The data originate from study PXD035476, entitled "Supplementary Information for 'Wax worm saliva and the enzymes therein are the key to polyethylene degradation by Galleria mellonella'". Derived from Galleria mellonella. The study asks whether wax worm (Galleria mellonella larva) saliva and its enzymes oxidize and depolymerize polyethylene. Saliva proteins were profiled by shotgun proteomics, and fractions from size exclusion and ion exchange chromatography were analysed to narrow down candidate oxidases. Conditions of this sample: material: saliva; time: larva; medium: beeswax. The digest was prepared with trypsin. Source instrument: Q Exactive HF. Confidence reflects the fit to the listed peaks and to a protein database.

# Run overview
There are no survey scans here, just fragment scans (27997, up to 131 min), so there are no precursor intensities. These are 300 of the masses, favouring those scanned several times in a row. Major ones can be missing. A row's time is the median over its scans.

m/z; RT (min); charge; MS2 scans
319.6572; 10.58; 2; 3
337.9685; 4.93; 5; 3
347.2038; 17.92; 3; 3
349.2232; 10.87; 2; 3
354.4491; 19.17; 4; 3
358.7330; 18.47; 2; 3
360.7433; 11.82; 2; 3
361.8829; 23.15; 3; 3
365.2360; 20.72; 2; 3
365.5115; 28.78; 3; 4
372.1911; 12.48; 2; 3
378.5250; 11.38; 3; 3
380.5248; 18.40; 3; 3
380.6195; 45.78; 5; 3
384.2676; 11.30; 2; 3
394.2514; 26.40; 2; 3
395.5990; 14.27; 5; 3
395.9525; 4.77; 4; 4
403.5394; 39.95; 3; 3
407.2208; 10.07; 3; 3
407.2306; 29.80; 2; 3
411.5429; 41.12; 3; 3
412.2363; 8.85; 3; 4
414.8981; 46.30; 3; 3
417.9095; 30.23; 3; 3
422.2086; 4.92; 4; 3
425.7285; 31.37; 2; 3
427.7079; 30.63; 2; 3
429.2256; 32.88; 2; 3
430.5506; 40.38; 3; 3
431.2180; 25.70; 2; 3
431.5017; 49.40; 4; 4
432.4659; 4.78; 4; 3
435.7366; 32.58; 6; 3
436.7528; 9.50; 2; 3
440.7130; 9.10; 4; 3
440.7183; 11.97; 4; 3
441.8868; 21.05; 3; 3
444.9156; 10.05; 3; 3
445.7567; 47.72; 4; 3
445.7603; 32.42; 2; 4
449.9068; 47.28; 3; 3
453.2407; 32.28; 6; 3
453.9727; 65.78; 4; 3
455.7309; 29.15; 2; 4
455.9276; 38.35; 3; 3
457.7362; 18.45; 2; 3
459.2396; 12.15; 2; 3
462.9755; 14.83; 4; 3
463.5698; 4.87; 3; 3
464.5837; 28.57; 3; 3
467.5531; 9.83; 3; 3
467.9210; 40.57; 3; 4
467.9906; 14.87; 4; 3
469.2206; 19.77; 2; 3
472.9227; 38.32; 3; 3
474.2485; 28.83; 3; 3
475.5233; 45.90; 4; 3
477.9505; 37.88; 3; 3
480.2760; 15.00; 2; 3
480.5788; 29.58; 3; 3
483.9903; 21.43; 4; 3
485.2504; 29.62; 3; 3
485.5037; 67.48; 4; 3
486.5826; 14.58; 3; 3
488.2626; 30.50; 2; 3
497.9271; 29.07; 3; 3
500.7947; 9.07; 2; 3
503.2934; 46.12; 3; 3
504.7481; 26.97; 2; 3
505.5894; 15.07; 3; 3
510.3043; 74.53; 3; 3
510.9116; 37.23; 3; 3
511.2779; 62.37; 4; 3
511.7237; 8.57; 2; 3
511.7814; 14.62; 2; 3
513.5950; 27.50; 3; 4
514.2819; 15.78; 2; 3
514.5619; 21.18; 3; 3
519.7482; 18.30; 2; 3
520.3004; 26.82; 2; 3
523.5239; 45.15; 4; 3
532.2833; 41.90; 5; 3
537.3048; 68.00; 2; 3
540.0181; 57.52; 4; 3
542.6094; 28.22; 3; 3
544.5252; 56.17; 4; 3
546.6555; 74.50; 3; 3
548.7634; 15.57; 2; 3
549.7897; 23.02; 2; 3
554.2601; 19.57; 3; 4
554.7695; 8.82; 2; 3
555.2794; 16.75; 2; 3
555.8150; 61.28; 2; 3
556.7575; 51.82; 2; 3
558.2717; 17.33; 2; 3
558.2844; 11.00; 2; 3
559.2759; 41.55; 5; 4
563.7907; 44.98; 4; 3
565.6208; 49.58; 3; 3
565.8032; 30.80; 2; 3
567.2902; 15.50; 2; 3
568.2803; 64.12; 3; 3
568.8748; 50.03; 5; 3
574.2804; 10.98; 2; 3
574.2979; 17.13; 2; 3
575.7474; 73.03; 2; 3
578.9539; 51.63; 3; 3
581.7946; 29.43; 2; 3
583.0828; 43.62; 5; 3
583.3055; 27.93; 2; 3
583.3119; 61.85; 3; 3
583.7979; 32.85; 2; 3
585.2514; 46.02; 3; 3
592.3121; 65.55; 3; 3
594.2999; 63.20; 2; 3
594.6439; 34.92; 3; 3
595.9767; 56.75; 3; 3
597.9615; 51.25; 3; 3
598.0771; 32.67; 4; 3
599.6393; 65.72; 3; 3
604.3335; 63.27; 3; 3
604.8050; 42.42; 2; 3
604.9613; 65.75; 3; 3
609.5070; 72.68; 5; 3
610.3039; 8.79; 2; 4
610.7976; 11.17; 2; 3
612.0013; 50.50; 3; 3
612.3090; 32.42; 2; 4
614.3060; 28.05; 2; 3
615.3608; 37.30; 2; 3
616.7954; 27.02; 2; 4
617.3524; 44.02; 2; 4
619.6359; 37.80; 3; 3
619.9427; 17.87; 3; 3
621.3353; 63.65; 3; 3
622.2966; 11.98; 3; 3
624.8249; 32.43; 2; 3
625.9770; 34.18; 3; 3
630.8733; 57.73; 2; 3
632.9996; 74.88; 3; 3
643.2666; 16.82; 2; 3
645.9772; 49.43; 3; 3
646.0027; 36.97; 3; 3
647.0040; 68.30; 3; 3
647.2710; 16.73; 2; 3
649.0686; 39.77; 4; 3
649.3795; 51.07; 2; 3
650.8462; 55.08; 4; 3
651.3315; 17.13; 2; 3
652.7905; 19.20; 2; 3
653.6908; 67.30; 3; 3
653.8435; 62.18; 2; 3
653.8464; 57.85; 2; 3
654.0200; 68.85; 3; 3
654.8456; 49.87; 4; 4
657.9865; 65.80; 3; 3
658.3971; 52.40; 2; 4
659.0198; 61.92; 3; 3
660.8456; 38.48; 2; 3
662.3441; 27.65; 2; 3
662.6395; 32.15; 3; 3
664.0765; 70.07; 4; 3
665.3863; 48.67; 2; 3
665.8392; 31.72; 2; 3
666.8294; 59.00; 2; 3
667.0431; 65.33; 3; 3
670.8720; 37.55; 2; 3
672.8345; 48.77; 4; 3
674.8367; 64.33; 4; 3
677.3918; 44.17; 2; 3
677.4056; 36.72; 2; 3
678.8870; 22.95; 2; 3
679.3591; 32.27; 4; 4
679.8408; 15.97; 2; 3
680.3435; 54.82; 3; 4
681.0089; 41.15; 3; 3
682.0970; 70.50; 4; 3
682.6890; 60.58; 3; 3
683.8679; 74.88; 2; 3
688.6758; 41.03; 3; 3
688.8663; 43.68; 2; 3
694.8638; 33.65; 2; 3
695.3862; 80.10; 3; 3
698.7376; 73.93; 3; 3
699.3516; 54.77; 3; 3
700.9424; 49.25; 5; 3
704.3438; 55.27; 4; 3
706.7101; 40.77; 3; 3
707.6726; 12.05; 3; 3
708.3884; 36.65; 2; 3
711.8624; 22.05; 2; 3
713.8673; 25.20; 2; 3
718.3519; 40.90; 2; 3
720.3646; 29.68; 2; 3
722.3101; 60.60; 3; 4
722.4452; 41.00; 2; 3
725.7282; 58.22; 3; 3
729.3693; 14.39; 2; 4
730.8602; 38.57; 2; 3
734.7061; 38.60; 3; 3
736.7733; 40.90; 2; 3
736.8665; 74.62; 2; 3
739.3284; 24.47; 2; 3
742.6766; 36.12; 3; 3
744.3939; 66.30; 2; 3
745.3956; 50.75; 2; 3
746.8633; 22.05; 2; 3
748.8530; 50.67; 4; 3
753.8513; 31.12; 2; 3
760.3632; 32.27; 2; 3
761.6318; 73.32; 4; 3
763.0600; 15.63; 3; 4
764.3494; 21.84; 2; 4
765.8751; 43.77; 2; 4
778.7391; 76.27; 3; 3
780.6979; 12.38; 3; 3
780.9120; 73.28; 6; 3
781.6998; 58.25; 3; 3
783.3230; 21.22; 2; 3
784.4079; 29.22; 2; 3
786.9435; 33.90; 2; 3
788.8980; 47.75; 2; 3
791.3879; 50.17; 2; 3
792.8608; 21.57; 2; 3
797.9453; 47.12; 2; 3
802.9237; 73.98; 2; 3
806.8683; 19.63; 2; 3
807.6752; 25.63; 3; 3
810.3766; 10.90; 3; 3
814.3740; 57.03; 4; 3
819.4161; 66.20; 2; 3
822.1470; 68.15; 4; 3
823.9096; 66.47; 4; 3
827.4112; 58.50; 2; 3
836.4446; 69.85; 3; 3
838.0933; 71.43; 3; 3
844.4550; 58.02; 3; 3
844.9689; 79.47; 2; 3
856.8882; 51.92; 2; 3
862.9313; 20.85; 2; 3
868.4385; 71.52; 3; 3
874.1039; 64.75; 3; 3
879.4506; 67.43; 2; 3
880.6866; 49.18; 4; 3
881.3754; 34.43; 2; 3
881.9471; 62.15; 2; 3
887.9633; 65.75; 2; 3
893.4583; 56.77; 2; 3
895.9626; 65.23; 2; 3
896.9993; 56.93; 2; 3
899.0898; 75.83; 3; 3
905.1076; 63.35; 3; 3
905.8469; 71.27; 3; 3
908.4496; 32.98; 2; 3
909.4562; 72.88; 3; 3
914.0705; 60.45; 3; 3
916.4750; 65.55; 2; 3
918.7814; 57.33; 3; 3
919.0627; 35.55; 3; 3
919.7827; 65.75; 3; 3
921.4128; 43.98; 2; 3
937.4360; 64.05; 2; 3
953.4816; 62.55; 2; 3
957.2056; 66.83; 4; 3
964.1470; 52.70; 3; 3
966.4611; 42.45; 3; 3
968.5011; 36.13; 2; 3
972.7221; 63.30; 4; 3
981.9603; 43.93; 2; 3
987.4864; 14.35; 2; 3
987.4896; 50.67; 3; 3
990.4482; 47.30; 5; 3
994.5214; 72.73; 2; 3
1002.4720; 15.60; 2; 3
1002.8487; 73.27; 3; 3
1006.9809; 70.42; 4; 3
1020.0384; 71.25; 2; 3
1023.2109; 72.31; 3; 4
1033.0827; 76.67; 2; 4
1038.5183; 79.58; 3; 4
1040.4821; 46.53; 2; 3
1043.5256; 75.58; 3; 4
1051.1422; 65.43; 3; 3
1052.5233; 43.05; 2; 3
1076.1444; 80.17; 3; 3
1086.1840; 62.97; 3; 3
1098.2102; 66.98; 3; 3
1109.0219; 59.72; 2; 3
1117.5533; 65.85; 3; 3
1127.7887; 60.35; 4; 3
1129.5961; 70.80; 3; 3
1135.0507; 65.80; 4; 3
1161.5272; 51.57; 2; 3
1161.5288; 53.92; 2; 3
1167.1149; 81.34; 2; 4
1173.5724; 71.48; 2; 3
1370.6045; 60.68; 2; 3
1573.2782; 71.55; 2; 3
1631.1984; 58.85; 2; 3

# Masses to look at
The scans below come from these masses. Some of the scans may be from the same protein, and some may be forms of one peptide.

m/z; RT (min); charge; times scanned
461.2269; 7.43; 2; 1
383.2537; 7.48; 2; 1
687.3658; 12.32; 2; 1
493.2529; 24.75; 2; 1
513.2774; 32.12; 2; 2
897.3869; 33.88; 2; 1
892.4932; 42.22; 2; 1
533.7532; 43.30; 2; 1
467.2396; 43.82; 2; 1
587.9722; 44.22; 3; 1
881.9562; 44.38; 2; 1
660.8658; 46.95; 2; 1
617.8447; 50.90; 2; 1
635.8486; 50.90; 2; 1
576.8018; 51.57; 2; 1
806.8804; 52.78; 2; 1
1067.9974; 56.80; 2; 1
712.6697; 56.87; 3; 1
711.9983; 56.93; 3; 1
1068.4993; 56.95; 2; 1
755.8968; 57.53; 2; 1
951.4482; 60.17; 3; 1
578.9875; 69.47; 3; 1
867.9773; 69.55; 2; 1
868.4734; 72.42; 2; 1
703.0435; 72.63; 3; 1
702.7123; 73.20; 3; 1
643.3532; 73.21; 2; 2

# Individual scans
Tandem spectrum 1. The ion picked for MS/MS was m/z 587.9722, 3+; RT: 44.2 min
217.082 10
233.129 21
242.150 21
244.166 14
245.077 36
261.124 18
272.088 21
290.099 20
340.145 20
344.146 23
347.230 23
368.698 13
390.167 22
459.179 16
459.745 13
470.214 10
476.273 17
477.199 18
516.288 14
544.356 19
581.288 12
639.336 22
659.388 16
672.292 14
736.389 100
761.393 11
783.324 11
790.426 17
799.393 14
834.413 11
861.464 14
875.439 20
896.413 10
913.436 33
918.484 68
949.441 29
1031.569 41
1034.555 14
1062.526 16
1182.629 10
What it could be: {"LQMAHFANIPYESLK": "85%", "IQMAHFANIPYESLK": "15%"}
Leucine and isoleucine cannot be told apart here.
From: Chitin deacetylase 8-like (LOC113513537, A0A6J1WPB0)
Peaks accounted for, taking the likeliest candidate:
* 736.389 = y6
* 913.436 = b8
* 347.230 = y3
* 639.336 = y5
* 390.167 = internal PYE
* 242.150 = b2
* 340.145 = internal MAH
* 477.199 = internal PYES
* 476.273 = y4
* 1034.555 = y9
* 799.393 = b7
* 368.698 = y6 2+
* 581.288 = b5
* 896.413 = b8-NH3
* 470.214 = internal HFAN

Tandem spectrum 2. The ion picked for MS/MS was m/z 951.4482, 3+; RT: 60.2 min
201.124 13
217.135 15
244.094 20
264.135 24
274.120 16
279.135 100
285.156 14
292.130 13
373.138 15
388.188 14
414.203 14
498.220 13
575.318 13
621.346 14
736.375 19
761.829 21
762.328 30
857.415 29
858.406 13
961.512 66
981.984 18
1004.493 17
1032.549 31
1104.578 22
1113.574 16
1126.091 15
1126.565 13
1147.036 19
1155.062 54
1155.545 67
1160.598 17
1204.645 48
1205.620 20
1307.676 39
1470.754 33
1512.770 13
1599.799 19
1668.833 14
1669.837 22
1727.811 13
What it could be: {"GLNEEPSYSFEQYFQAPKDEFAVR selected as M+1": "75%", "GLNEEPSYSFEQ[Deamidated]YFQAPKDEFAVR": "10%"}
The 1 Da shift has two readings: isotope or deamidation.
From: Uncharacterized protein LOC113516635 isoform X1 (LOC113516635, A0A6J1WNV4)
Peaks accounted for, taking the likeliest candidate:
* 961.512 = y8
* 1155.062 = y19 2+
* 1307.676 = y11
* 1470.754 = y12
* 1032.549 = y9
* 736.375 = y6
* 1160.598 = y10
* 373.138 = internal NEE
* 285.156 = b3
* 414.203 = b4
* 621.346 = y5
* 1727.811 = y14

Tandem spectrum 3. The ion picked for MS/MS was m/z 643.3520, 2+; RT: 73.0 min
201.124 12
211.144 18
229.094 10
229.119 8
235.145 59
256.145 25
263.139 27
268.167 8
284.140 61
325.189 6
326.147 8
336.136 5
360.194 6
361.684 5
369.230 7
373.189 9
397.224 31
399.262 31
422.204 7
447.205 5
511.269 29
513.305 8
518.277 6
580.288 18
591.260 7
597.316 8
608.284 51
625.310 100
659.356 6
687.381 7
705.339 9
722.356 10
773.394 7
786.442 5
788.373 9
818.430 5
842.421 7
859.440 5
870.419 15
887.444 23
What it could be: {"VYPWINNPLGI": "99%"}
From: Chitin deacetylase 8-like (LOC113513537, A0A6J1WPB0)
Peaks accounted for:
* 625.310 = internal PWINN
* 235.145 = a2
* 399.262 = y4
* 397.224 = internal PWI
* 511.269 = internal PWIN
* 263.139 = b2
* 887.444 = b7
* 870.419 = b7-NH3
* 268.167 = internal PLG
* 513.305 = y5
* 326.147 = internal NNP
* 773.394 = b6
* 659.356 = b5
* 325.189 = internal NPL
* 360.194 = b3
* 447.205 = internal YPW

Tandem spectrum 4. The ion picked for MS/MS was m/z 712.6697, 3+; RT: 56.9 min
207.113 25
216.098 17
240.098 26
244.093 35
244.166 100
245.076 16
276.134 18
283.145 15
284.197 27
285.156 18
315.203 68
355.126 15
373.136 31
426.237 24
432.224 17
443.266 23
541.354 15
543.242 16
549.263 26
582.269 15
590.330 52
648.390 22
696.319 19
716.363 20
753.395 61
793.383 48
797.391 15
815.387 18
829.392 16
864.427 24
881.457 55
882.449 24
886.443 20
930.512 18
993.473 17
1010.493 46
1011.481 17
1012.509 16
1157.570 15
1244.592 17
What it could be: {"GLNEEPSYSFEQYFQAPK selected as M+2": "99%"}
From: Uncharacterized protein LOC113516635 isoform X1 (LOC113516635, A0A6J1WNV4)
Peaks accounted for:
* 244.166 = y2
* 315.203 = y3
* 753.395 = y6
* 881.457 = y7
* 590.330 = y5
* 1010.493 = y8
* 244.093 = internal NE
* 373.136 = internal NEE
* 426.237 = y4-NH3
* 864.427 = y7-NH3
* 443.266 = y4
* 285.156 = b3
* 276.134 = internal FQ
* 1244.592 = y10
* 993.473 = y8-NH3
* 216.098 = internal NE-CO
* 543.242 = b5
* 355.126 = internal NEE-H2O
* 1157.570 = y9

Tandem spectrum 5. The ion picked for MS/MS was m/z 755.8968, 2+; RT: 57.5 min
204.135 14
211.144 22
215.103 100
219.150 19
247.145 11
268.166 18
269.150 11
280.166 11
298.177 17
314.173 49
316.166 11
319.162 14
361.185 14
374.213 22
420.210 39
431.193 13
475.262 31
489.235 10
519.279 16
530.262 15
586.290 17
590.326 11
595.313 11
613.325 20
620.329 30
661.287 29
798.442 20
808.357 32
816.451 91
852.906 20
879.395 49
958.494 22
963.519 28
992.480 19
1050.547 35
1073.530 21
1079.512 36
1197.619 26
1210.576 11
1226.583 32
What it could be: {"DVVFSFPVTVTN[Deamidated]GK": "98%"}
From: Malate dehydrogenase (LOC113512300, A0A6J3CED7)
Peaks accounted for:
* 215.103 = b2
* 816.451 = y8
* 314.173 = b3
* 420.210 = y4
* 1050.547 = y10
* 620.329 = y6
* 963.519 = y9
* 1197.619 = y11
* 613.325 = internal PVTVTN[Deamidated]
* 798.442 = y8-H2O
* 219.150 = internal VF-CO
* 298.177 = internal PVT
* 519.279 = y5
* 530.262 = b5-H2O
* 319.162 = y3
* 204.135 = y2
* 247.145 = internal VF
* 280.166 = internal PVT-H2O

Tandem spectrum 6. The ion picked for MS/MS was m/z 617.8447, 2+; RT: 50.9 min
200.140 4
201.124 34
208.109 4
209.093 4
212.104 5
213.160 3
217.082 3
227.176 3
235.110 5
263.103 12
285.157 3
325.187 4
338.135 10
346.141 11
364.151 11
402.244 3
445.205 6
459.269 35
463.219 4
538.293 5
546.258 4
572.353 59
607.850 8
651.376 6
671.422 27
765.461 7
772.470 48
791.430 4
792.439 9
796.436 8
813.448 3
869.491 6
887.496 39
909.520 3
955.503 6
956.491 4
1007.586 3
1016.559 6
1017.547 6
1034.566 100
What it could be: not identified

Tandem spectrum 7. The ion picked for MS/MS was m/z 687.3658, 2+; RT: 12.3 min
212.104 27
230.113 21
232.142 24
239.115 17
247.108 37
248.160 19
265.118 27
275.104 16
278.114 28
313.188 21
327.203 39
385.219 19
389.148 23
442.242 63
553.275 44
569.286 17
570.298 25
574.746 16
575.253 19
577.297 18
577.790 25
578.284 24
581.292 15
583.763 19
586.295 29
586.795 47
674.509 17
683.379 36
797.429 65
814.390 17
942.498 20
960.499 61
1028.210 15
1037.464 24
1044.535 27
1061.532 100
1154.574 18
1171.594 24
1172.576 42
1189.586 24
What it could be: {"AIQTYNLQGHTK": "99%"}
From: Uncharacterized protein LOC113516635 isoform X1 (LOC113516635, A0A6J1WNV4)
Peaks accounted for:
* 1061.532 = y9
* 797.429 = y7
* 442.242 = y4
* 960.499 = y8
* 586.795 = y10-NH3 2+
* 553.275 = y5-NH3
* 1172.576 = y10-NH3
* 247.108 = internal TY-H2O
* 683.379 = y6
* 586.295 = y10-H2O 2+
* 278.114 = internal YN
* 212.104 = internal QT-H2O
* 265.118 = internal TY
* 570.298 = y5
* 1189.586 = y10
* 1171.594 = y10-H2O
* 230.113 = internal QT
* 313.188 = b3
* 942.498 = y8-H2O
* 248.160 = y2
* 385.219 = y3
* 577.297 = b5
* 239.115 = internal HT

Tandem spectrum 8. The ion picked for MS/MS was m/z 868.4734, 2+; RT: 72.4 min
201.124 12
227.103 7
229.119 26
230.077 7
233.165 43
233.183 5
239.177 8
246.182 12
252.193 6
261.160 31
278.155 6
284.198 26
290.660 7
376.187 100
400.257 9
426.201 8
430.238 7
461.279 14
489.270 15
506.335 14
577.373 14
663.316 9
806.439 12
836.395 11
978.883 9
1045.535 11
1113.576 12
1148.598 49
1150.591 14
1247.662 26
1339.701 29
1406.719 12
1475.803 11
What it could be: {"FIDLVN[Deamidated]NLNDAFLVK": "55%", "FIDLVNN[Deamidated]LNDAFLVK": "40%"}
The fragments leave the site open.
From: Chitin deacetylase 8-like (LOC113513537, A0A6J1WPB0)
Peaks accounted for, taking the likeliest candidate:
* 376.187 = b3
* 1148.598 = y10
* 233.165 = a2
* 261.160 = b2
* 229.119 = internal ID
* 1247.662 = y11
* 489.270 = b4
* 577.373 = y5
* 461.279 = a4
* 506.335 = y4
* 806.439 = y7
* 246.182 = y2
* 201.124 = internal ID-CO
* 230.077 = internal N[Deamidated]N

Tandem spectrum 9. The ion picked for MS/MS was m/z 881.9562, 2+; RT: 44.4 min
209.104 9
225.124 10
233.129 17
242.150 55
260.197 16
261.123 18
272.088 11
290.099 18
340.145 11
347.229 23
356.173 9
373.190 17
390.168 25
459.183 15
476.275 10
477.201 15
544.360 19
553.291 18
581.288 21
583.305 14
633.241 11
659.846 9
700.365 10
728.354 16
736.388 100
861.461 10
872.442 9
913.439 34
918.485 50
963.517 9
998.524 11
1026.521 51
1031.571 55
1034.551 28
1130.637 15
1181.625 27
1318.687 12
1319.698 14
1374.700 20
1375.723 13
What it could be: {"LQMAHFANIPYESLK selected as M+1": "98%"}
From: Chitin deacetylase 8-like (LOC113513537, A0A6J1WPB0)
Peaks accounted for:
* 736.388 = y6
* 242.150 = b2
* 1026.521 = b9
* 913.439 = b8
* 1034.551 = y9
* 1181.625 = y10
* 390.168 = internal PYE
* 347.229 = y3
* 581.288 = b5
* 553.291 = b10-H2O 2+
* 261.123 = internal PY
* 233.129 = internal PY-CO
* 373.190 = b3
* 728.354 = b6
* 260.197 = y2
* 477.201 = internal PYES
* 1319.698 = y11 iso1
* 1318.687 = y11
* 340.145 = internal MAH
* 998.524 = a9
* 700.365 = a6
* 225.124 = b2-NH3
* 476.275 = y4
* 963.517 = y8
* 209.104 = internal AH
* 872.442 = prec-H2O 2+
* 356.173 = internal AHF
* 659.846 = y11 2+

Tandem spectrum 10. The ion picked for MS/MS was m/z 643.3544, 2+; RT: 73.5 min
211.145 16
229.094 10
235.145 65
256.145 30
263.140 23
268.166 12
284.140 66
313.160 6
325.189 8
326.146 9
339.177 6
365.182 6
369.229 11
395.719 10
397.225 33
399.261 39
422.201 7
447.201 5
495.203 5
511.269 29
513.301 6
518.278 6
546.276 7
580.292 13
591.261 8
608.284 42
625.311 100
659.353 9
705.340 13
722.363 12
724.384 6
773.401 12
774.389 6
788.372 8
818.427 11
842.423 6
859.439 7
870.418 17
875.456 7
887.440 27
The same precursor as scan 3. Shared peaks include that scan's b2, b5, b6, b7, y4 and y5.
What it could be: {"VYPWINNPLGI": "99%"}
From: Chitin deacetylase 8-like (LOC113513537, A0A6J1WPB0)
Peaks accounted for:
* 625.311 = internal PWINN
* 235.145 = a2
* 399.261 = y4
* 397.225 = internal PWI
* 511.269 = internal PWIN
* 887.440 = b7
* 263.140 = b2
* 870.418 = b7-NH3
* 722.363 = internal PWINNP
* 773.401 = b6
* 268.166 = internal PLG
* 326.146 = internal NNP
* 659.353 = b5
* 325.189 = internal NPL
* 546.276 = b4
* 518.278 = a4
* 513.301 = y5
* 447.201 = internal YPW

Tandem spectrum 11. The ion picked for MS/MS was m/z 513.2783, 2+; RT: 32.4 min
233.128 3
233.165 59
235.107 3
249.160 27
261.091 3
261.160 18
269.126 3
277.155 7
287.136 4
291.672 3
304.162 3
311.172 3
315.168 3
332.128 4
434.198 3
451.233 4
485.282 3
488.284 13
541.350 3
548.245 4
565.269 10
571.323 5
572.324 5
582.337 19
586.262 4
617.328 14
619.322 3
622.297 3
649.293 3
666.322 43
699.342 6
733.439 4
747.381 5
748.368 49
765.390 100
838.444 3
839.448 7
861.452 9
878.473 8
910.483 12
What it could be: {"FIVTNFER": "99%"}
From: Chitin deacetylase 8-like (LOC113513537, A0A6J1WPB0)
Peaks accounted for:
* 765.390 = y6
* 233.165 = a2
* 748.368 = y6-NH3
* 666.322 = y5
* 261.160 = b2
* 565.269 = y4
* 861.452 = y7-NH3
* 878.473 = y7
* 747.381 = y6-H2O
* 287.136 = y2-NH3
* 548.245 = y4-NH3
* 451.233 = y3
* 304.162 = y2
* 649.293 = y5-NH3
* 315.168 = internal VTN

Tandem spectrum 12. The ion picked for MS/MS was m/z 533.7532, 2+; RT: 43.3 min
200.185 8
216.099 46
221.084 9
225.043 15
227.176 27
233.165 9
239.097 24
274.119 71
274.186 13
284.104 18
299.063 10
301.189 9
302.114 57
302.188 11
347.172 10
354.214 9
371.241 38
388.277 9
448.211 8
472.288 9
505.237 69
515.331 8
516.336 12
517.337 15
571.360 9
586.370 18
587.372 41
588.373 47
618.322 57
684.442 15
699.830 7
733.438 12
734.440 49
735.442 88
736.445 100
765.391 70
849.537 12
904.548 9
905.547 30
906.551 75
What it could be: {"DWFLGTGDR": "99%"}
From: Malate dehydrogenase (LOC113512300, A0A6J3CED7)
Peaks accounted for:
* 274.119 = a2
* 765.391 = y7
* 505.237 = y5
* 618.322 = y6
* 302.114 = b2
* 216.099 = y4-NH3 2+
* 284.104 = b2-H2O
* 347.172 = y3
* 448.211 = y4

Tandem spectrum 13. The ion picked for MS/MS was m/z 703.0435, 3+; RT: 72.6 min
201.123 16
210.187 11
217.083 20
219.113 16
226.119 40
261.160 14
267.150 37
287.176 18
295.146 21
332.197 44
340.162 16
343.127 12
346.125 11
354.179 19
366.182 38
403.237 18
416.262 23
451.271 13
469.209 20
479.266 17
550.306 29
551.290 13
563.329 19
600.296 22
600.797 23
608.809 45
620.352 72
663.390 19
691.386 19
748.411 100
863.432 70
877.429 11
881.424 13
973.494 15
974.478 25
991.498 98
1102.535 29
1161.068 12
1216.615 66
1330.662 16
What it could be: {"AIFFALLNPQQN[Deamidated]GAGFAGIR selected as M+1": "80%", "AIFFALLN[Deamidated]PQQN[Deamidated]GAGFAGIR": "10%"}
The 1 Da shift has two readings: isotope or deamidation.
From: Uncharacterized protein LOC113516635 isoform X1 (LOC113516635, A0A6J1WNV4)
Peaks accounted for, taking the likeliest candidate:
* 748.411 = y8
* 991.498 = y10
* 620.352 = y6
* 863.432 = y9
* 1216.615 = y12
* 608.809 = y12 2+
* 332.197 = b3
* 226.119 = internal PQ
* 366.182 = internal FFA
* 267.150 = internal FF-CO
* 550.306 = b5
* 1102.535 = y11-NH3
* 974.478 = y10-NH3
* 600.797 = y12-NH3 2+ iso1
* 416.262 = y4
* 600.296 = y12-NH3 2+
* 295.146 = internal FF
* 691.386 = y7
* 354.179 = internal PQQ
* 663.390 = b6
* 563.329 = y5
* 479.266 = b4
* 219.113 = internal FA
* 340.162 = internal NPQ
* 1330.662 = y13
* 261.160 = internal IF
* 451.271 = a4

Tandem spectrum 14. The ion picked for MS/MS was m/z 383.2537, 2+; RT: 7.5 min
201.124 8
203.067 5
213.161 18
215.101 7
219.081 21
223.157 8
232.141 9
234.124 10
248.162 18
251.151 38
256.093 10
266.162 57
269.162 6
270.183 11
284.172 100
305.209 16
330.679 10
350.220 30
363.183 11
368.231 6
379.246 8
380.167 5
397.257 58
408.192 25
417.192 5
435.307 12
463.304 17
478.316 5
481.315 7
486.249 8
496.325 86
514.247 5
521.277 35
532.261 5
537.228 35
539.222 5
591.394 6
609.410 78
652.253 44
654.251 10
What it could be: {"GVIVIHK": "95%"}
From: Uncharacterized protein LOC113516635 isoform X1 (LOC113516635, A0A6J1WNV4)
Peaks accounted for:
* 284.172 = y2
* 496.325 = y4
* 609.410 = y5
* 397.257 = y3
* 266.162 = y2-H2O
* 251.151 = internal IH
* 350.220 = internal VIH
* 213.161 = internal VI
* 463.304 = internal IVIH
* 305.209 = y5 2+
* 270.183 = b3
* 223.157 = internal IH-CO
* 379.246 = y3-H2O
* 478.316 = y4-H2O

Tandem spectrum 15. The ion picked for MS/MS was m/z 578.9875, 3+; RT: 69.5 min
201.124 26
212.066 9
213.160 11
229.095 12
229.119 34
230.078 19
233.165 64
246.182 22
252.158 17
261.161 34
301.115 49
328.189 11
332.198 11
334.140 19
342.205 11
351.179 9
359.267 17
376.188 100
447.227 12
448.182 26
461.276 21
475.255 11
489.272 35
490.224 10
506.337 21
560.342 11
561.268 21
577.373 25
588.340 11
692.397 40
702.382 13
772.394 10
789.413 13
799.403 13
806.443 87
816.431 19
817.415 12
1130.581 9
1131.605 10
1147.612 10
What it could be: {"FIDLVNNLNDAFLVK": "99%"}
From: Chitin deacetylase 8-like (LOC113513537, A0A6J1WPB0)
Peaks accounted for:
* 376.188 = b3
* 806.443 = y7
* 233.165 = a2
* 301.115 = internal NDA
* 692.397 = y6
* 489.272 = b4
* 229.119 = internal ID
* 261.161 = b2
* 448.182 = internal NDAF
* 201.124 = internal ID-CO
* 577.373 = y5
* 246.182 = y2
* 461.276 = a4
* 506.337 = y4
* 230.078 = internal ND
* 816.431 = b7
* 334.140 = internal DAF
* 359.267 = y3
* 702.382 = b6
* 789.413 = y7-NH3
* 799.403 = b7-NH3
* 447.227 = internal DAFL
* 229.095 = internal NN
* 328.189 = internal DLV
* 332.198 = internal AFL
* 560.342 = y5-NH3
* 213.160 = internal LV
* 588.340 = b5
* 342.205 = internal IDL
* 1147.612 = y10
* 1130.581 = y10-NH3

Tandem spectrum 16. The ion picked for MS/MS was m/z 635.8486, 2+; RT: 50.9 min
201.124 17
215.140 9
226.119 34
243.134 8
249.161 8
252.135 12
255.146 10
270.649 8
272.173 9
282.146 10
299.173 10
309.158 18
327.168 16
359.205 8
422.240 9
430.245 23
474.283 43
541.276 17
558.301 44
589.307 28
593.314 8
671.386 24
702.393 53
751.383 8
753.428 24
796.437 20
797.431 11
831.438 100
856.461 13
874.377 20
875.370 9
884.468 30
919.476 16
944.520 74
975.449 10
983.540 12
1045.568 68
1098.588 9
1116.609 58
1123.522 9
What it could be: {"GPATLEIDWIR": "99%"}
From: Uncharacterized protein LOC113516635 isoform X1 (LOC113516635, A0A6J1WNV4)
Peaks accounted for:
* 831.438 = y6
* 944.520 = y7
* 1045.568 = y8
* 1116.609 = y9
* 702.393 = y5
* 474.283 = y3
* 226.119 = b3
* 589.307 = y4
* 309.158 = b4-H2O
* 327.168 = b4
* 299.173 = a4
* 422.240 = b5-H2O
* 1098.588 = y9-H2O
* 215.140 = internal TL
* 243.134 = internal LE

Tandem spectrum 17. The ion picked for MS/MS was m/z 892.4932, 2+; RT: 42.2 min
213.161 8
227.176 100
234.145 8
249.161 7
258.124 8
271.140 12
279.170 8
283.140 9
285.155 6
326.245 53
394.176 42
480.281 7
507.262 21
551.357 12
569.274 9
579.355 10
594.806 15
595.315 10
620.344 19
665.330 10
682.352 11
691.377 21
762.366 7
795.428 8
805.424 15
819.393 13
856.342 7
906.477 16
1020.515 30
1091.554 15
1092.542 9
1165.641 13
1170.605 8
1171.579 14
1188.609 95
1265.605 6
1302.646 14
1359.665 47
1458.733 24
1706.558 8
What it could be: {"ILVVGNPANTNALIC[Carbamidomethyl]SK": "99%"}
From: Malate dehydrogenase (LOC113512300, A0A6J3CED7)
Peaks accounted for:
* 227.176 = b2
* 1188.609 = y11
* 326.245 = b3
* 1359.665 = y13
* 394.176 = y3
* 1020.515 = y9
* 1458.733 = y14
* 507.262 = y4
* 691.377 = y6
* 620.344 = y5
* 906.477 = y8
* 805.424 = y7
* 1091.554 = y10
* 594.806 = y11 2+
* 1302.646 = y12
* 1171.579 = y11-NH3
* 271.140 = internal VGN
* 579.355 = b6-NH3
* 283.140 = internal NPA
* 1170.605 = y11-H2O
* 213.161 = internal LV
* 234.145 = y2

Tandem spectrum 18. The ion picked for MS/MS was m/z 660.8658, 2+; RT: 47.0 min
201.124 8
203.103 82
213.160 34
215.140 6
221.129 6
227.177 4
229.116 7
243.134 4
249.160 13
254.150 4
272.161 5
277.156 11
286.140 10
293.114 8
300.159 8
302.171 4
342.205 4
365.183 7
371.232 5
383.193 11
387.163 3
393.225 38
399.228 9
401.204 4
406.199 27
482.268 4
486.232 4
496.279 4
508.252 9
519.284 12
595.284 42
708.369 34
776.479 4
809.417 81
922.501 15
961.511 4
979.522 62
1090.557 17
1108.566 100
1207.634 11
What it could be: {"IVEGLTISDFAR": "99%"}
From: Malate dehydrogenase (LOC113512300, A0A6J3CED7)
Peaks accounted for:
* 1108.566 = y10
* 809.417 = y7
* 979.522 = y9
* 595.284 = y5
* 393.225 = y3
* 708.369 = y6
* 213.160 = b2
* 1090.557 = y10-H2O
* 922.501 = y8
* 1207.634 = y11
* 286.140 = internal VEG
* 508.252 = y4
* 399.228 = b4
* 300.159 = internal EGL
* 201.124 = internal IS
* 215.140 = internal LT
* 272.161 = internal GLT
* 371.232 = a4
* 254.150 = internal GLT-H2O
* 302.171 = internal TIS
* 961.511 = y9-H2O
* 342.205 = b3
* 401.204 = internal EGLT

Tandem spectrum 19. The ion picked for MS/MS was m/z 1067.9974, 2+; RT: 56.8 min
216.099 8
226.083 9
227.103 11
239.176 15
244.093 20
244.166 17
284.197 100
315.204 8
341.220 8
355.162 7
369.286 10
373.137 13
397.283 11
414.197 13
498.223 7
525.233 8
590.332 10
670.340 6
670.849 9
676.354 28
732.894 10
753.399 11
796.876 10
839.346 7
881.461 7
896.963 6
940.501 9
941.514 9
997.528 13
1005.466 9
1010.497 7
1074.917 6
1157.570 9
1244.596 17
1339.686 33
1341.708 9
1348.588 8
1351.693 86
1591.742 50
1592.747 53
What it could be: {"GLNEEPSYSFEQYFQAPK selected as M+1": "99%"}
From: Uncharacterized protein LOC113516635 isoform X1 (LOC113516635, A0A6J1WNV4)
Peaks accounted for:
* 1592.747 = y13 iso1
* 1591.742 = y13
* 244.166 = y2
* 1244.596 = y10
* 373.137 = internal NEE
* 414.197 = b4
* 753.399 = y6
* 590.332 = y5
* 1157.570 = y9
* 315.204 = y3
* 525.233 = b5-H2O
* 881.461 = y7
* 1010.497 = y8

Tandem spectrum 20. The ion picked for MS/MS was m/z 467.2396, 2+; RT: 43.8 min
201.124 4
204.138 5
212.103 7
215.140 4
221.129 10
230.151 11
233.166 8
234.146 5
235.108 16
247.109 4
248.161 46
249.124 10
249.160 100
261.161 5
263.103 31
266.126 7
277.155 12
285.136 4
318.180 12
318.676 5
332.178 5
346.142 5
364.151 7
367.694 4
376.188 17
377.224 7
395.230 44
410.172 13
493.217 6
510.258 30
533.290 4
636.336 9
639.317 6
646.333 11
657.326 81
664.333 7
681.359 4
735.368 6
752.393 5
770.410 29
What it could be: {"YLFDFTK": "99%"}
From: Uncharacterized protein LOC113516635 isoform X1 (LOC113516635, A0A6J1WNV4)
Peaks accounted for:
* 249.160 = a2
* 657.326 = y5
* 248.161 = y2
* 395.230 = y3
* 263.103 = internal FD
* 510.258 = y4
* 770.410 = y6
* 376.188 = internal LFD
* 235.108 = internal FD-CO
* 410.172 = internal FDF
* 277.155 = b2
* 230.151 = y2-H2O
* 249.124 = internal FT
* 221.129 = internal FT-CO
* 233.166 = internal LF-CO
* 377.224 = y3-H2O
* 364.151 = internal DFT
* 639.317 = y5-H2O
* 346.142 = internal DFT-H2O
* 752.393 = y6-H2O
* 261.161 = internal LF

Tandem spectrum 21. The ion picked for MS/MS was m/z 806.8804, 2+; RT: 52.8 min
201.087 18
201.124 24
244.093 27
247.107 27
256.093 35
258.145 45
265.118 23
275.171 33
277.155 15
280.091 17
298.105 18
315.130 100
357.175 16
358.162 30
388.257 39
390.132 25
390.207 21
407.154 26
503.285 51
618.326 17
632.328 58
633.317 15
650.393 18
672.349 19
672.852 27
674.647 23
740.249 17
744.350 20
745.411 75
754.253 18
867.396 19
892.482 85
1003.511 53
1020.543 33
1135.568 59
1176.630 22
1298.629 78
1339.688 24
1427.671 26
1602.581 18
What it could be: {"NAEYDQFLEDLQK": "99%"}
From: Cofilin/actin-depolymerizing factor homolog (LOC113513260, A0A6J1WGF3)
Peaks accounted for:
* 315.130 = b3
* 892.482 = y7
* 1298.629 = y10
* 745.411 = y6
* 1135.568 = y9
* 632.328 = y5
* 1003.511 = y8-NH3
* 503.285 = y4
* 258.145 = y2-NH3
* 388.257 = y3
* 1020.543 = y8
* 275.171 = y2
* 358.162 = internal LED
* 244.093 = internal DQ
* 1427.671 = y11
* 298.105 = b3-NH3
* 201.087 = internal AE

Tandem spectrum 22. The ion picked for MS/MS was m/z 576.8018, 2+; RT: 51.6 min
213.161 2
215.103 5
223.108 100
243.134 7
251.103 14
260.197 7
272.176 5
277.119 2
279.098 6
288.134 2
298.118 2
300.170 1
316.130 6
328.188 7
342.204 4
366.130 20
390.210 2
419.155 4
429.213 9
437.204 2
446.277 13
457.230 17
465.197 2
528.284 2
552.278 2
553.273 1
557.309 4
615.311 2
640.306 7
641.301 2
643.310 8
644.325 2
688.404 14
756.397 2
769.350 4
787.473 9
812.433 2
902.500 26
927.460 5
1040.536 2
What it could be: {"SYDVIEWIK": "99%"}
From: Chitin deacetylase 8-like (LOC113513537, A0A6J1WPB0)
Peaks accounted for:
* 223.108 = a2
* 902.500 = y7
* 366.130 = b3
* 457.230 = internal DVIE
* 688.404 = y5
* 251.103 = b2
* 446.277 = y3
* 429.213 = internal IEW
* 787.473 = y6
* 243.134 = internal IE
* 260.197 = y2
* 328.188 = internal DVI
* 279.098 = internal YD
* 316.130 = internal EW
* 215.103 = internal DV
* 272.176 = internal WI-CO
* 342.204 = internal VIE
* 557.309 = y4-H2O
* 528.284 = internal VIEW
* 288.134 = internal EW-CO
* 298.118 = internal EW-H2O
* 213.161 = internal VI
* 465.197 = b4
* 437.204 = a4
* 300.170 = internal WI

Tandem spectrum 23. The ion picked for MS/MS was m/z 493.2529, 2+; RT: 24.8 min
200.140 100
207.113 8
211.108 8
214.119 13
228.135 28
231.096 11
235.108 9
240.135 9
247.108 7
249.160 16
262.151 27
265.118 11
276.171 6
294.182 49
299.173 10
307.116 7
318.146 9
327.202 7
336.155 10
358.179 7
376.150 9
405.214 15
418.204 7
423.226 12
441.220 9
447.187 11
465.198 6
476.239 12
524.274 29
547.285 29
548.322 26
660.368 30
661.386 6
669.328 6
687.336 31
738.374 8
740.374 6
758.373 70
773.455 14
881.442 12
What it could be: {"NLAYTEFK": "99%"}
From: Uncharacterized protein LOC113516635 isoform X1 (LOC113516635, A0A6J1WNV4)
Peaks accounted for:
* 200.140 = a2
* 758.373 = y6
* 294.182 = y2
* 687.336 = y5
* 524.274 = y4
* 228.135 = b2
* 405.214 = y3-H2O
* 423.226 = y3
* 231.096 = internal TE
* 265.118 = internal YT
* 299.173 = b3
* 336.155 = internal AYT
* 235.108 = internal AY
* 318.146 = internal AYT-H2O
* 211.108 = b2-NH3
* 207.113 = internal AY-CO
* 247.108 = internal YT-H2O
* 669.328 = y5-H2O
* 276.171 = y2-H2O
* 465.198 = internal AYTE

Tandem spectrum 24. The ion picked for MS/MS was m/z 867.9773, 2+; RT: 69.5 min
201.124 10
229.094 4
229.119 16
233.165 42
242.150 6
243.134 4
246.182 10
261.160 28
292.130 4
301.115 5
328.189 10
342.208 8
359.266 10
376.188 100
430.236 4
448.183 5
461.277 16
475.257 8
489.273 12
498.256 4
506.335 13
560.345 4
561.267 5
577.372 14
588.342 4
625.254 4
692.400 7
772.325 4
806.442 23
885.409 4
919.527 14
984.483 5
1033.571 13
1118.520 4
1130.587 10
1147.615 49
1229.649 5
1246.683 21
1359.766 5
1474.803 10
Same neutral mass as scan 15, in a different charge state and at about the same time. The peaks in common include scan 15's b5, y2, y3, y4, y5, y6, y7 and y10.
What it could be: {"FIDLVNNLNDAFLVK": "99%"}
From: Chitin deacetylase 8-like (LOC113513537, A0A6J1WPB0)
Peaks accounted for:
* 376.188 = b3
* 1147.615 = y10
* 233.165 = a2
* 261.160 = b2
* 806.442 = y7
* 1246.683 = y11
* 229.119 = internal ID
* 461.277 = a4
* 919.527 = y8
* 577.372 = y5
* 506.335 = y4
* 1033.571 = y9
* 489.273 = b4
* 1130.587 = y10-NH3
* 359.266 = y3
* 201.124 = internal ID-CO
* 1474.803 = y13
* 328.189 = internal DLV
* 246.182 = y2
* 692.400 = y6
* 1359.766 = y12
* 448.183 = internal NDAF
* 301.115 = internal NDA
* 1229.649 = y11-NH3
* 588.342 = b5
* 229.094 = internal NN
* 560.345 = y5-NH3

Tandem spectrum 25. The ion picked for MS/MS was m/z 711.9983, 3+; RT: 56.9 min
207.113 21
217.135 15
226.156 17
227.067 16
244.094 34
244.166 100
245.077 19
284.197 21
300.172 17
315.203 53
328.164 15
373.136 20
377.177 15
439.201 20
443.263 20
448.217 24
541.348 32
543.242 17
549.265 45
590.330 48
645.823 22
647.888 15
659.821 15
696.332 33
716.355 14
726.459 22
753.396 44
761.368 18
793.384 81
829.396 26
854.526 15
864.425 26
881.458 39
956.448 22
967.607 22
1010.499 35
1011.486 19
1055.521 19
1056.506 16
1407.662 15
What it could be: {"GLNEEPSYSFEQYFQAPK": "99%"}
From: Uncharacterized protein LOC113516635 isoform X1 (LOC113516635, A0A6J1WNV4)
Peaks accounted for:
* 244.166 = y2
* 315.203 = y3
* 590.330 = y5
* 753.396 = y6
* 881.458 = y7
* 1010.499 = y8
* 864.425 = y7-NH3
* 443.263 = y4
* 439.201 = internal QYF
* 373.136 = internal NEE
* 543.242 = b5
* 226.156 = y2-H2O
* 1407.662 = y11
Probable second peptide in the scan: EDIGINLHHWHWHLVYPFTASDR (4+, m/z 711.60): b2 245.077, y3 377.177, y4 448.217, y5 549.265, y6 696.332, y7 793.384, y8 956.448, y9 1055.521

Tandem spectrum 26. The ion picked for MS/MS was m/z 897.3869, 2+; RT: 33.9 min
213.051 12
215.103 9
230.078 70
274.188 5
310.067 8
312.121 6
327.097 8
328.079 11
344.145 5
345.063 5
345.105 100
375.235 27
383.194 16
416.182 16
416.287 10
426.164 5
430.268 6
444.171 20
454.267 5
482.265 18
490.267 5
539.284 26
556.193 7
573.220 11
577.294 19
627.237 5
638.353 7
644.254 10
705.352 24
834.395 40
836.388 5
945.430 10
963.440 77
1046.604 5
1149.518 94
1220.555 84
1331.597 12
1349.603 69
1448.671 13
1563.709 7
What it could be: {"NDDVEAWEEQSDTVR selected as M+1": "99%"}
From: Uncharacterized protein LOC113516635 isoform X1 (LOC113516635, A0A6J1WNV4)
Peaks accounted for:
* 345.105 = b3
* 1149.518 = y9
* 1220.555 = y10
* 963.440 = y8
* 230.078 = b2
* 1349.603 = y11
* 834.395 = y7
* 375.235 = y3
* 705.352 = y6
* 444.171 = b4
* 577.294 = y5
* 416.182 = a4
* 1448.671 = y12
* 213.051 = b2-NH3
* 1331.597 = y11-H2O
* 573.220 = b5
* 328.079 = b3-NH3
* 644.254 = b6
* 945.430 = y8-H2O
* 215.103 = internal DV
* 327.097 = b3-H2O
* 1563.709 = y13
* 556.193 = b5-NH3
* 426.164 = b4-H2O
* 344.145 = internal DVE
* 490.267 = y4
* 274.188 = y2

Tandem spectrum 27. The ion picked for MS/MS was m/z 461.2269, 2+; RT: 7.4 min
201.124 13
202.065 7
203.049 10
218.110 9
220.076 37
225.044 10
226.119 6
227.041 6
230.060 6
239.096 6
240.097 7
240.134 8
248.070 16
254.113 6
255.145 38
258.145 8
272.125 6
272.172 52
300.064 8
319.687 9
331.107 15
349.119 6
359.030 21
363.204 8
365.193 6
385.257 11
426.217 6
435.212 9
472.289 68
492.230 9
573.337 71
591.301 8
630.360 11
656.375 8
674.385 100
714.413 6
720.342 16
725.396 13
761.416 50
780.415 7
What it could be: {"C[Carbamidomethyl]STTSIPR": "99%"}
From: Chitin deacetylase 8-like (LOC113513537, A0A6J1WPB0)
Peaks accounted for:
* 674.385 = y6
* 573.337 = y5
* 472.289 = y4
* 272.172 = y2
* 761.416 = y7
* 255.145 = y2-NH3
* 220.076 = a2
* 248.070 = b2
* 331.107 = b3-H2O
* 201.124 = internal SI
* 385.257 = y3
* 656.375 = y6-H2O
* 349.119 = b3
* 230.060 = b2-H2O

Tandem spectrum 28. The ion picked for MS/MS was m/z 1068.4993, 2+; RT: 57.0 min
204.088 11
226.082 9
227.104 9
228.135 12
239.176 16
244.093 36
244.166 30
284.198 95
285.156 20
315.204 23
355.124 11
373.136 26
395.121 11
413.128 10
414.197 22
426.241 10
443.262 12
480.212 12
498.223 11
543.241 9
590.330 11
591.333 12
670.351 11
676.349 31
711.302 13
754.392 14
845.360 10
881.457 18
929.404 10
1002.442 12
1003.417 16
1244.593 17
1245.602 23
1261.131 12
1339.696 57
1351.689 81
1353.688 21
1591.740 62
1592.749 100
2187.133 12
What it could be: {"GLNEEPSYSFEQYFQAPK selected as M+2": "99%"}
From: Uncharacterized protein LOC113516635 isoform X1 (LOC113516635, A0A6J1WNV4)
Peaks accounted for:
* 1592.749 = y13 iso1
* 1591.740 = y13
* 244.166 = y2
* 373.136 = internal NEE
* 1245.602 = y10 iso1
* 315.204 = y3
* 414.197 = b4
* 285.156 = b3
* 881.457 = y7
* 1244.593 = y10
* 711.302 = internal PSYSFE
* 443.262 = y4
* 591.333 = y5 iso1
* 355.124 = internal NEE-H2O
* 590.330 = y5
* 543.241 = b5

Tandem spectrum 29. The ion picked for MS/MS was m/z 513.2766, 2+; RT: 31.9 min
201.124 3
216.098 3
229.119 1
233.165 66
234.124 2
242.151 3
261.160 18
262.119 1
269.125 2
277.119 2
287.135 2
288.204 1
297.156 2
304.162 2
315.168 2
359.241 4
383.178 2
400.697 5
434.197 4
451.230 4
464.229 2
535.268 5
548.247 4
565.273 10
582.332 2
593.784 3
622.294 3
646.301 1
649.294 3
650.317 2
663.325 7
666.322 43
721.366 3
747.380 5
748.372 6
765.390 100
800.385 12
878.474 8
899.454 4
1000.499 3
Same precursor as scan 11. Recurring here: that scan's b2, y2, y3, y4, y5, y6 and y7.
What it could be: {"FIVTNFER": "99%"}
From: Chitin deacetylase 8-like (LOC113513537, A0A6J1WPB0)
Peaks accounted for:
* 765.390 = y6
* 233.165 = a2
* 666.322 = y5
* 261.160 = b2
* 565.273 = y4
* 878.474 = y7
* 747.380 = y6-H2O
* 548.247 = y4-NH3
* 451.230 = y3
* 216.098 = internal TN
* 201.124 = internal VT
* 649.294 = y5-NH3
* 315.168 = internal VTN
* 297.156 = internal VTN-H2O
* 287.135 = y2-NH3
* 304.162 = y2
* 277.119 = internal FE
* 234.124 = internal NF-CO
* 262.119 = internal NF
Probable second peptide in the scan: LGALDATVHQAMASR (3+, m/z 514.27): b3 242.151, y4 464.229, y5 535.268, y6 663.325, y7 800.385, y8 899.454, y9 1000.499

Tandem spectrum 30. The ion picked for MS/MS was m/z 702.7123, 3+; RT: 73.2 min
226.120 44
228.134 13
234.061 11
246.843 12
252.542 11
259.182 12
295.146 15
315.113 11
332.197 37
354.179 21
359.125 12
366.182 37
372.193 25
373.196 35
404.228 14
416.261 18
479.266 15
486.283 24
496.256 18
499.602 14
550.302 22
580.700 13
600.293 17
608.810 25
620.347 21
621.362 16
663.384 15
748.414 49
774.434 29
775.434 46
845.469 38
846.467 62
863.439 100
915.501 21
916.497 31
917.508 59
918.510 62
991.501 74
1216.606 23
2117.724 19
What it could be: {"AIFFALLNPQQN[Deamidated]GAGFAGIR": "99%"}
From: Uncharacterized protein LOC113516635 isoform X1 (LOC113516635, A0A6J1WNV4)
Peaks accounted for:
* 863.439 = y9
* 991.501 = y10
* 748.414 = y8
* 366.182 = internal FFA
* 332.197 = b3
* 608.810 = y12 2+
* 1216.606 = y12
* 550.302 = b5
* 354.179 = internal PQQ
* 620.347 = y6
* 416.261 = y4
* 496.256 = y10 2+
* 600.293 = y12-NH3 2+
* 663.384 = b6
* 479.266 = b4

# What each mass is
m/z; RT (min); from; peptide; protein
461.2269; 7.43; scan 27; C[Carbamidomethyl]STTSIPR; Chitin deacetylase 8-like (A0A6J1WPB0)
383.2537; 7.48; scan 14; GVIVIHK; Uncharacterized protein LOC113516635 isoform X1 (A0A6J1WNV4)
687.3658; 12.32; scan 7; AIQTYNLQGHTK; Uncharacterized protein LOC113516635 isoform X1 (A0A6J1WNV4)
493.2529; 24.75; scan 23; NLAYTEFK; Uncharacterized protein LOC113516635 isoform X1 (A0A6J1WNV4)
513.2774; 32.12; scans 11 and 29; FIVTNFER; Chitin deacetylase 8-like (A0A6J1WPB0)
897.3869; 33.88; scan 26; NDDVEAWEEQSDTVR selected as M+1; Uncharacterized protein LOC113516635 isoform X1 (A0A6J1WNV4)
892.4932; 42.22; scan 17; ILVVGNPANTNALIC[Carbamidomethyl]SK; Malate dehydrogenase (A0A6J3CED7)
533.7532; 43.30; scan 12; DWFLGTGDR; Malate dehydrogenase (A0A6J3CED7)
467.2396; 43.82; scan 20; YLFDFTK; Uncharacterized protein LOC113516635 isoform X1 (A0A6J1WNV4)
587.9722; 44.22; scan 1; LQMAHFANIPYESLK; Chitin deacetylase 8-like (A0A6J1WPB0)
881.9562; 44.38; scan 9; LQMAHFANIPYESLK selected as M+1; Chitin deacetylase 8-like (A0A6J1WPB0)
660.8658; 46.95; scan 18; IVEGLTISDFAR; Malate dehydrogenase (A0A6J3CED7)
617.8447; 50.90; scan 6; unlabelled; -
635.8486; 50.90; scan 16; GPATLEIDWIR; Uncharacterized protein LOC113516635 isoform X1 (A0A6J1WNV4)
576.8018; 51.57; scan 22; SYDVIEWIK; Chitin deacetylase 8-like (A0A6J1WPB0)
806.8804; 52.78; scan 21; NAEYDQFLEDLQK; Cofilin/actin-depolymerizing factor homolog (A0A6J1WGF3)
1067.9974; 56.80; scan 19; GLNEEPSYSFEQYFQAPK selected as M+1; Uncharacterized protein LOC113516635 isoform X1 (A0A6J1WNV4)
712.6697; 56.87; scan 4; GLNEEPSYSFEQYFQAPK selected as M+2; Uncharacterized protein LOC113516635 isoform X1 (A0A6J1WNV4)
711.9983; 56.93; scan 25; GLNEEPSYSFEQYFQAPK; Uncharacterized protein LOC113516635 isoform X1 (A0A6J1WNV4)
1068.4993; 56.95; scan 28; GLNEEPSYSFEQYFQAPK selected as M+2; Uncharacterized protein LOC113516635 isoform X1 (A0A6J1WNV4)
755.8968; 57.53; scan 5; DVVFSFPVTVTN[Deamidated]GK; Malate dehydrogenase (A0A6J3CED7)
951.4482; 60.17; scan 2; GLNEEPSYSFEQYFQAPKDEFAVR selected as M+1 (uncertain); Uncharacterized protein LOC113516635 isoform X1 (A0A6J1WNV4)
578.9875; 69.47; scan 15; FIDLVNNLNDAFLVK; Chitin deacetylase 8-like (A0A6J1WPB0)
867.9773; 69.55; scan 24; FIDLVNNLNDAFLVK; Chitin deacetylase 8-like (A0A6J1WPB0)
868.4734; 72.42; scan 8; FIDLVN[Deamidated]NLNDAFLVK (site uncertain); Chitin deacetylase 8-like (A0A6J1WPB0)
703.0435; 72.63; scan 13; AIFFALLNPQQN[Deamidated]GAGFAGIR selected as M+1 (uncertain); Uncharacterized protein LOC113516635 isoform X1 (A0A6J1WNV4)
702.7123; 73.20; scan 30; AIFFALLNPQQN[Deamidated]GAGFAGIR; Uncharacterized protein LOC113516635 isoform X1 (A0A6J1WNV4)
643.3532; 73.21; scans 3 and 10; VYPWINNPLGI; Chitin deacetylase 8-like (A0A6J1WPB0)

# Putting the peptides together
- Scans 1, 3, 8, 9, 10, 11, 15, 22, 24, 27 and 29: 6 peptides of Chitin deacetylase 8-like (LOC113513537, A0A6J1WPB0). These scans cover residues 37-44, 143-157, 259-266, 297-320 and 369-379 of its 379 residues.
- Scans 2, 4, 7, 13, 14, 16, 19, 20, 23, 25, 26, 28 and 30: 9 peptides of Uncharacterized protein LOC113516635 isoform X1 (LOC113516635, A0A6J1WNV4). These scans cover residues 35-56, 63-69, 76-107, 129-160 and 198-208 of its 210 residues.
- Scans 5, 12, 17 and 18: 4 peptides of Malate dehydrogenase (LOC113512300, A0A6J3CED7). These scans cover residues 151-167, 281-289, 306-319 and 322-333 of its 356 residues.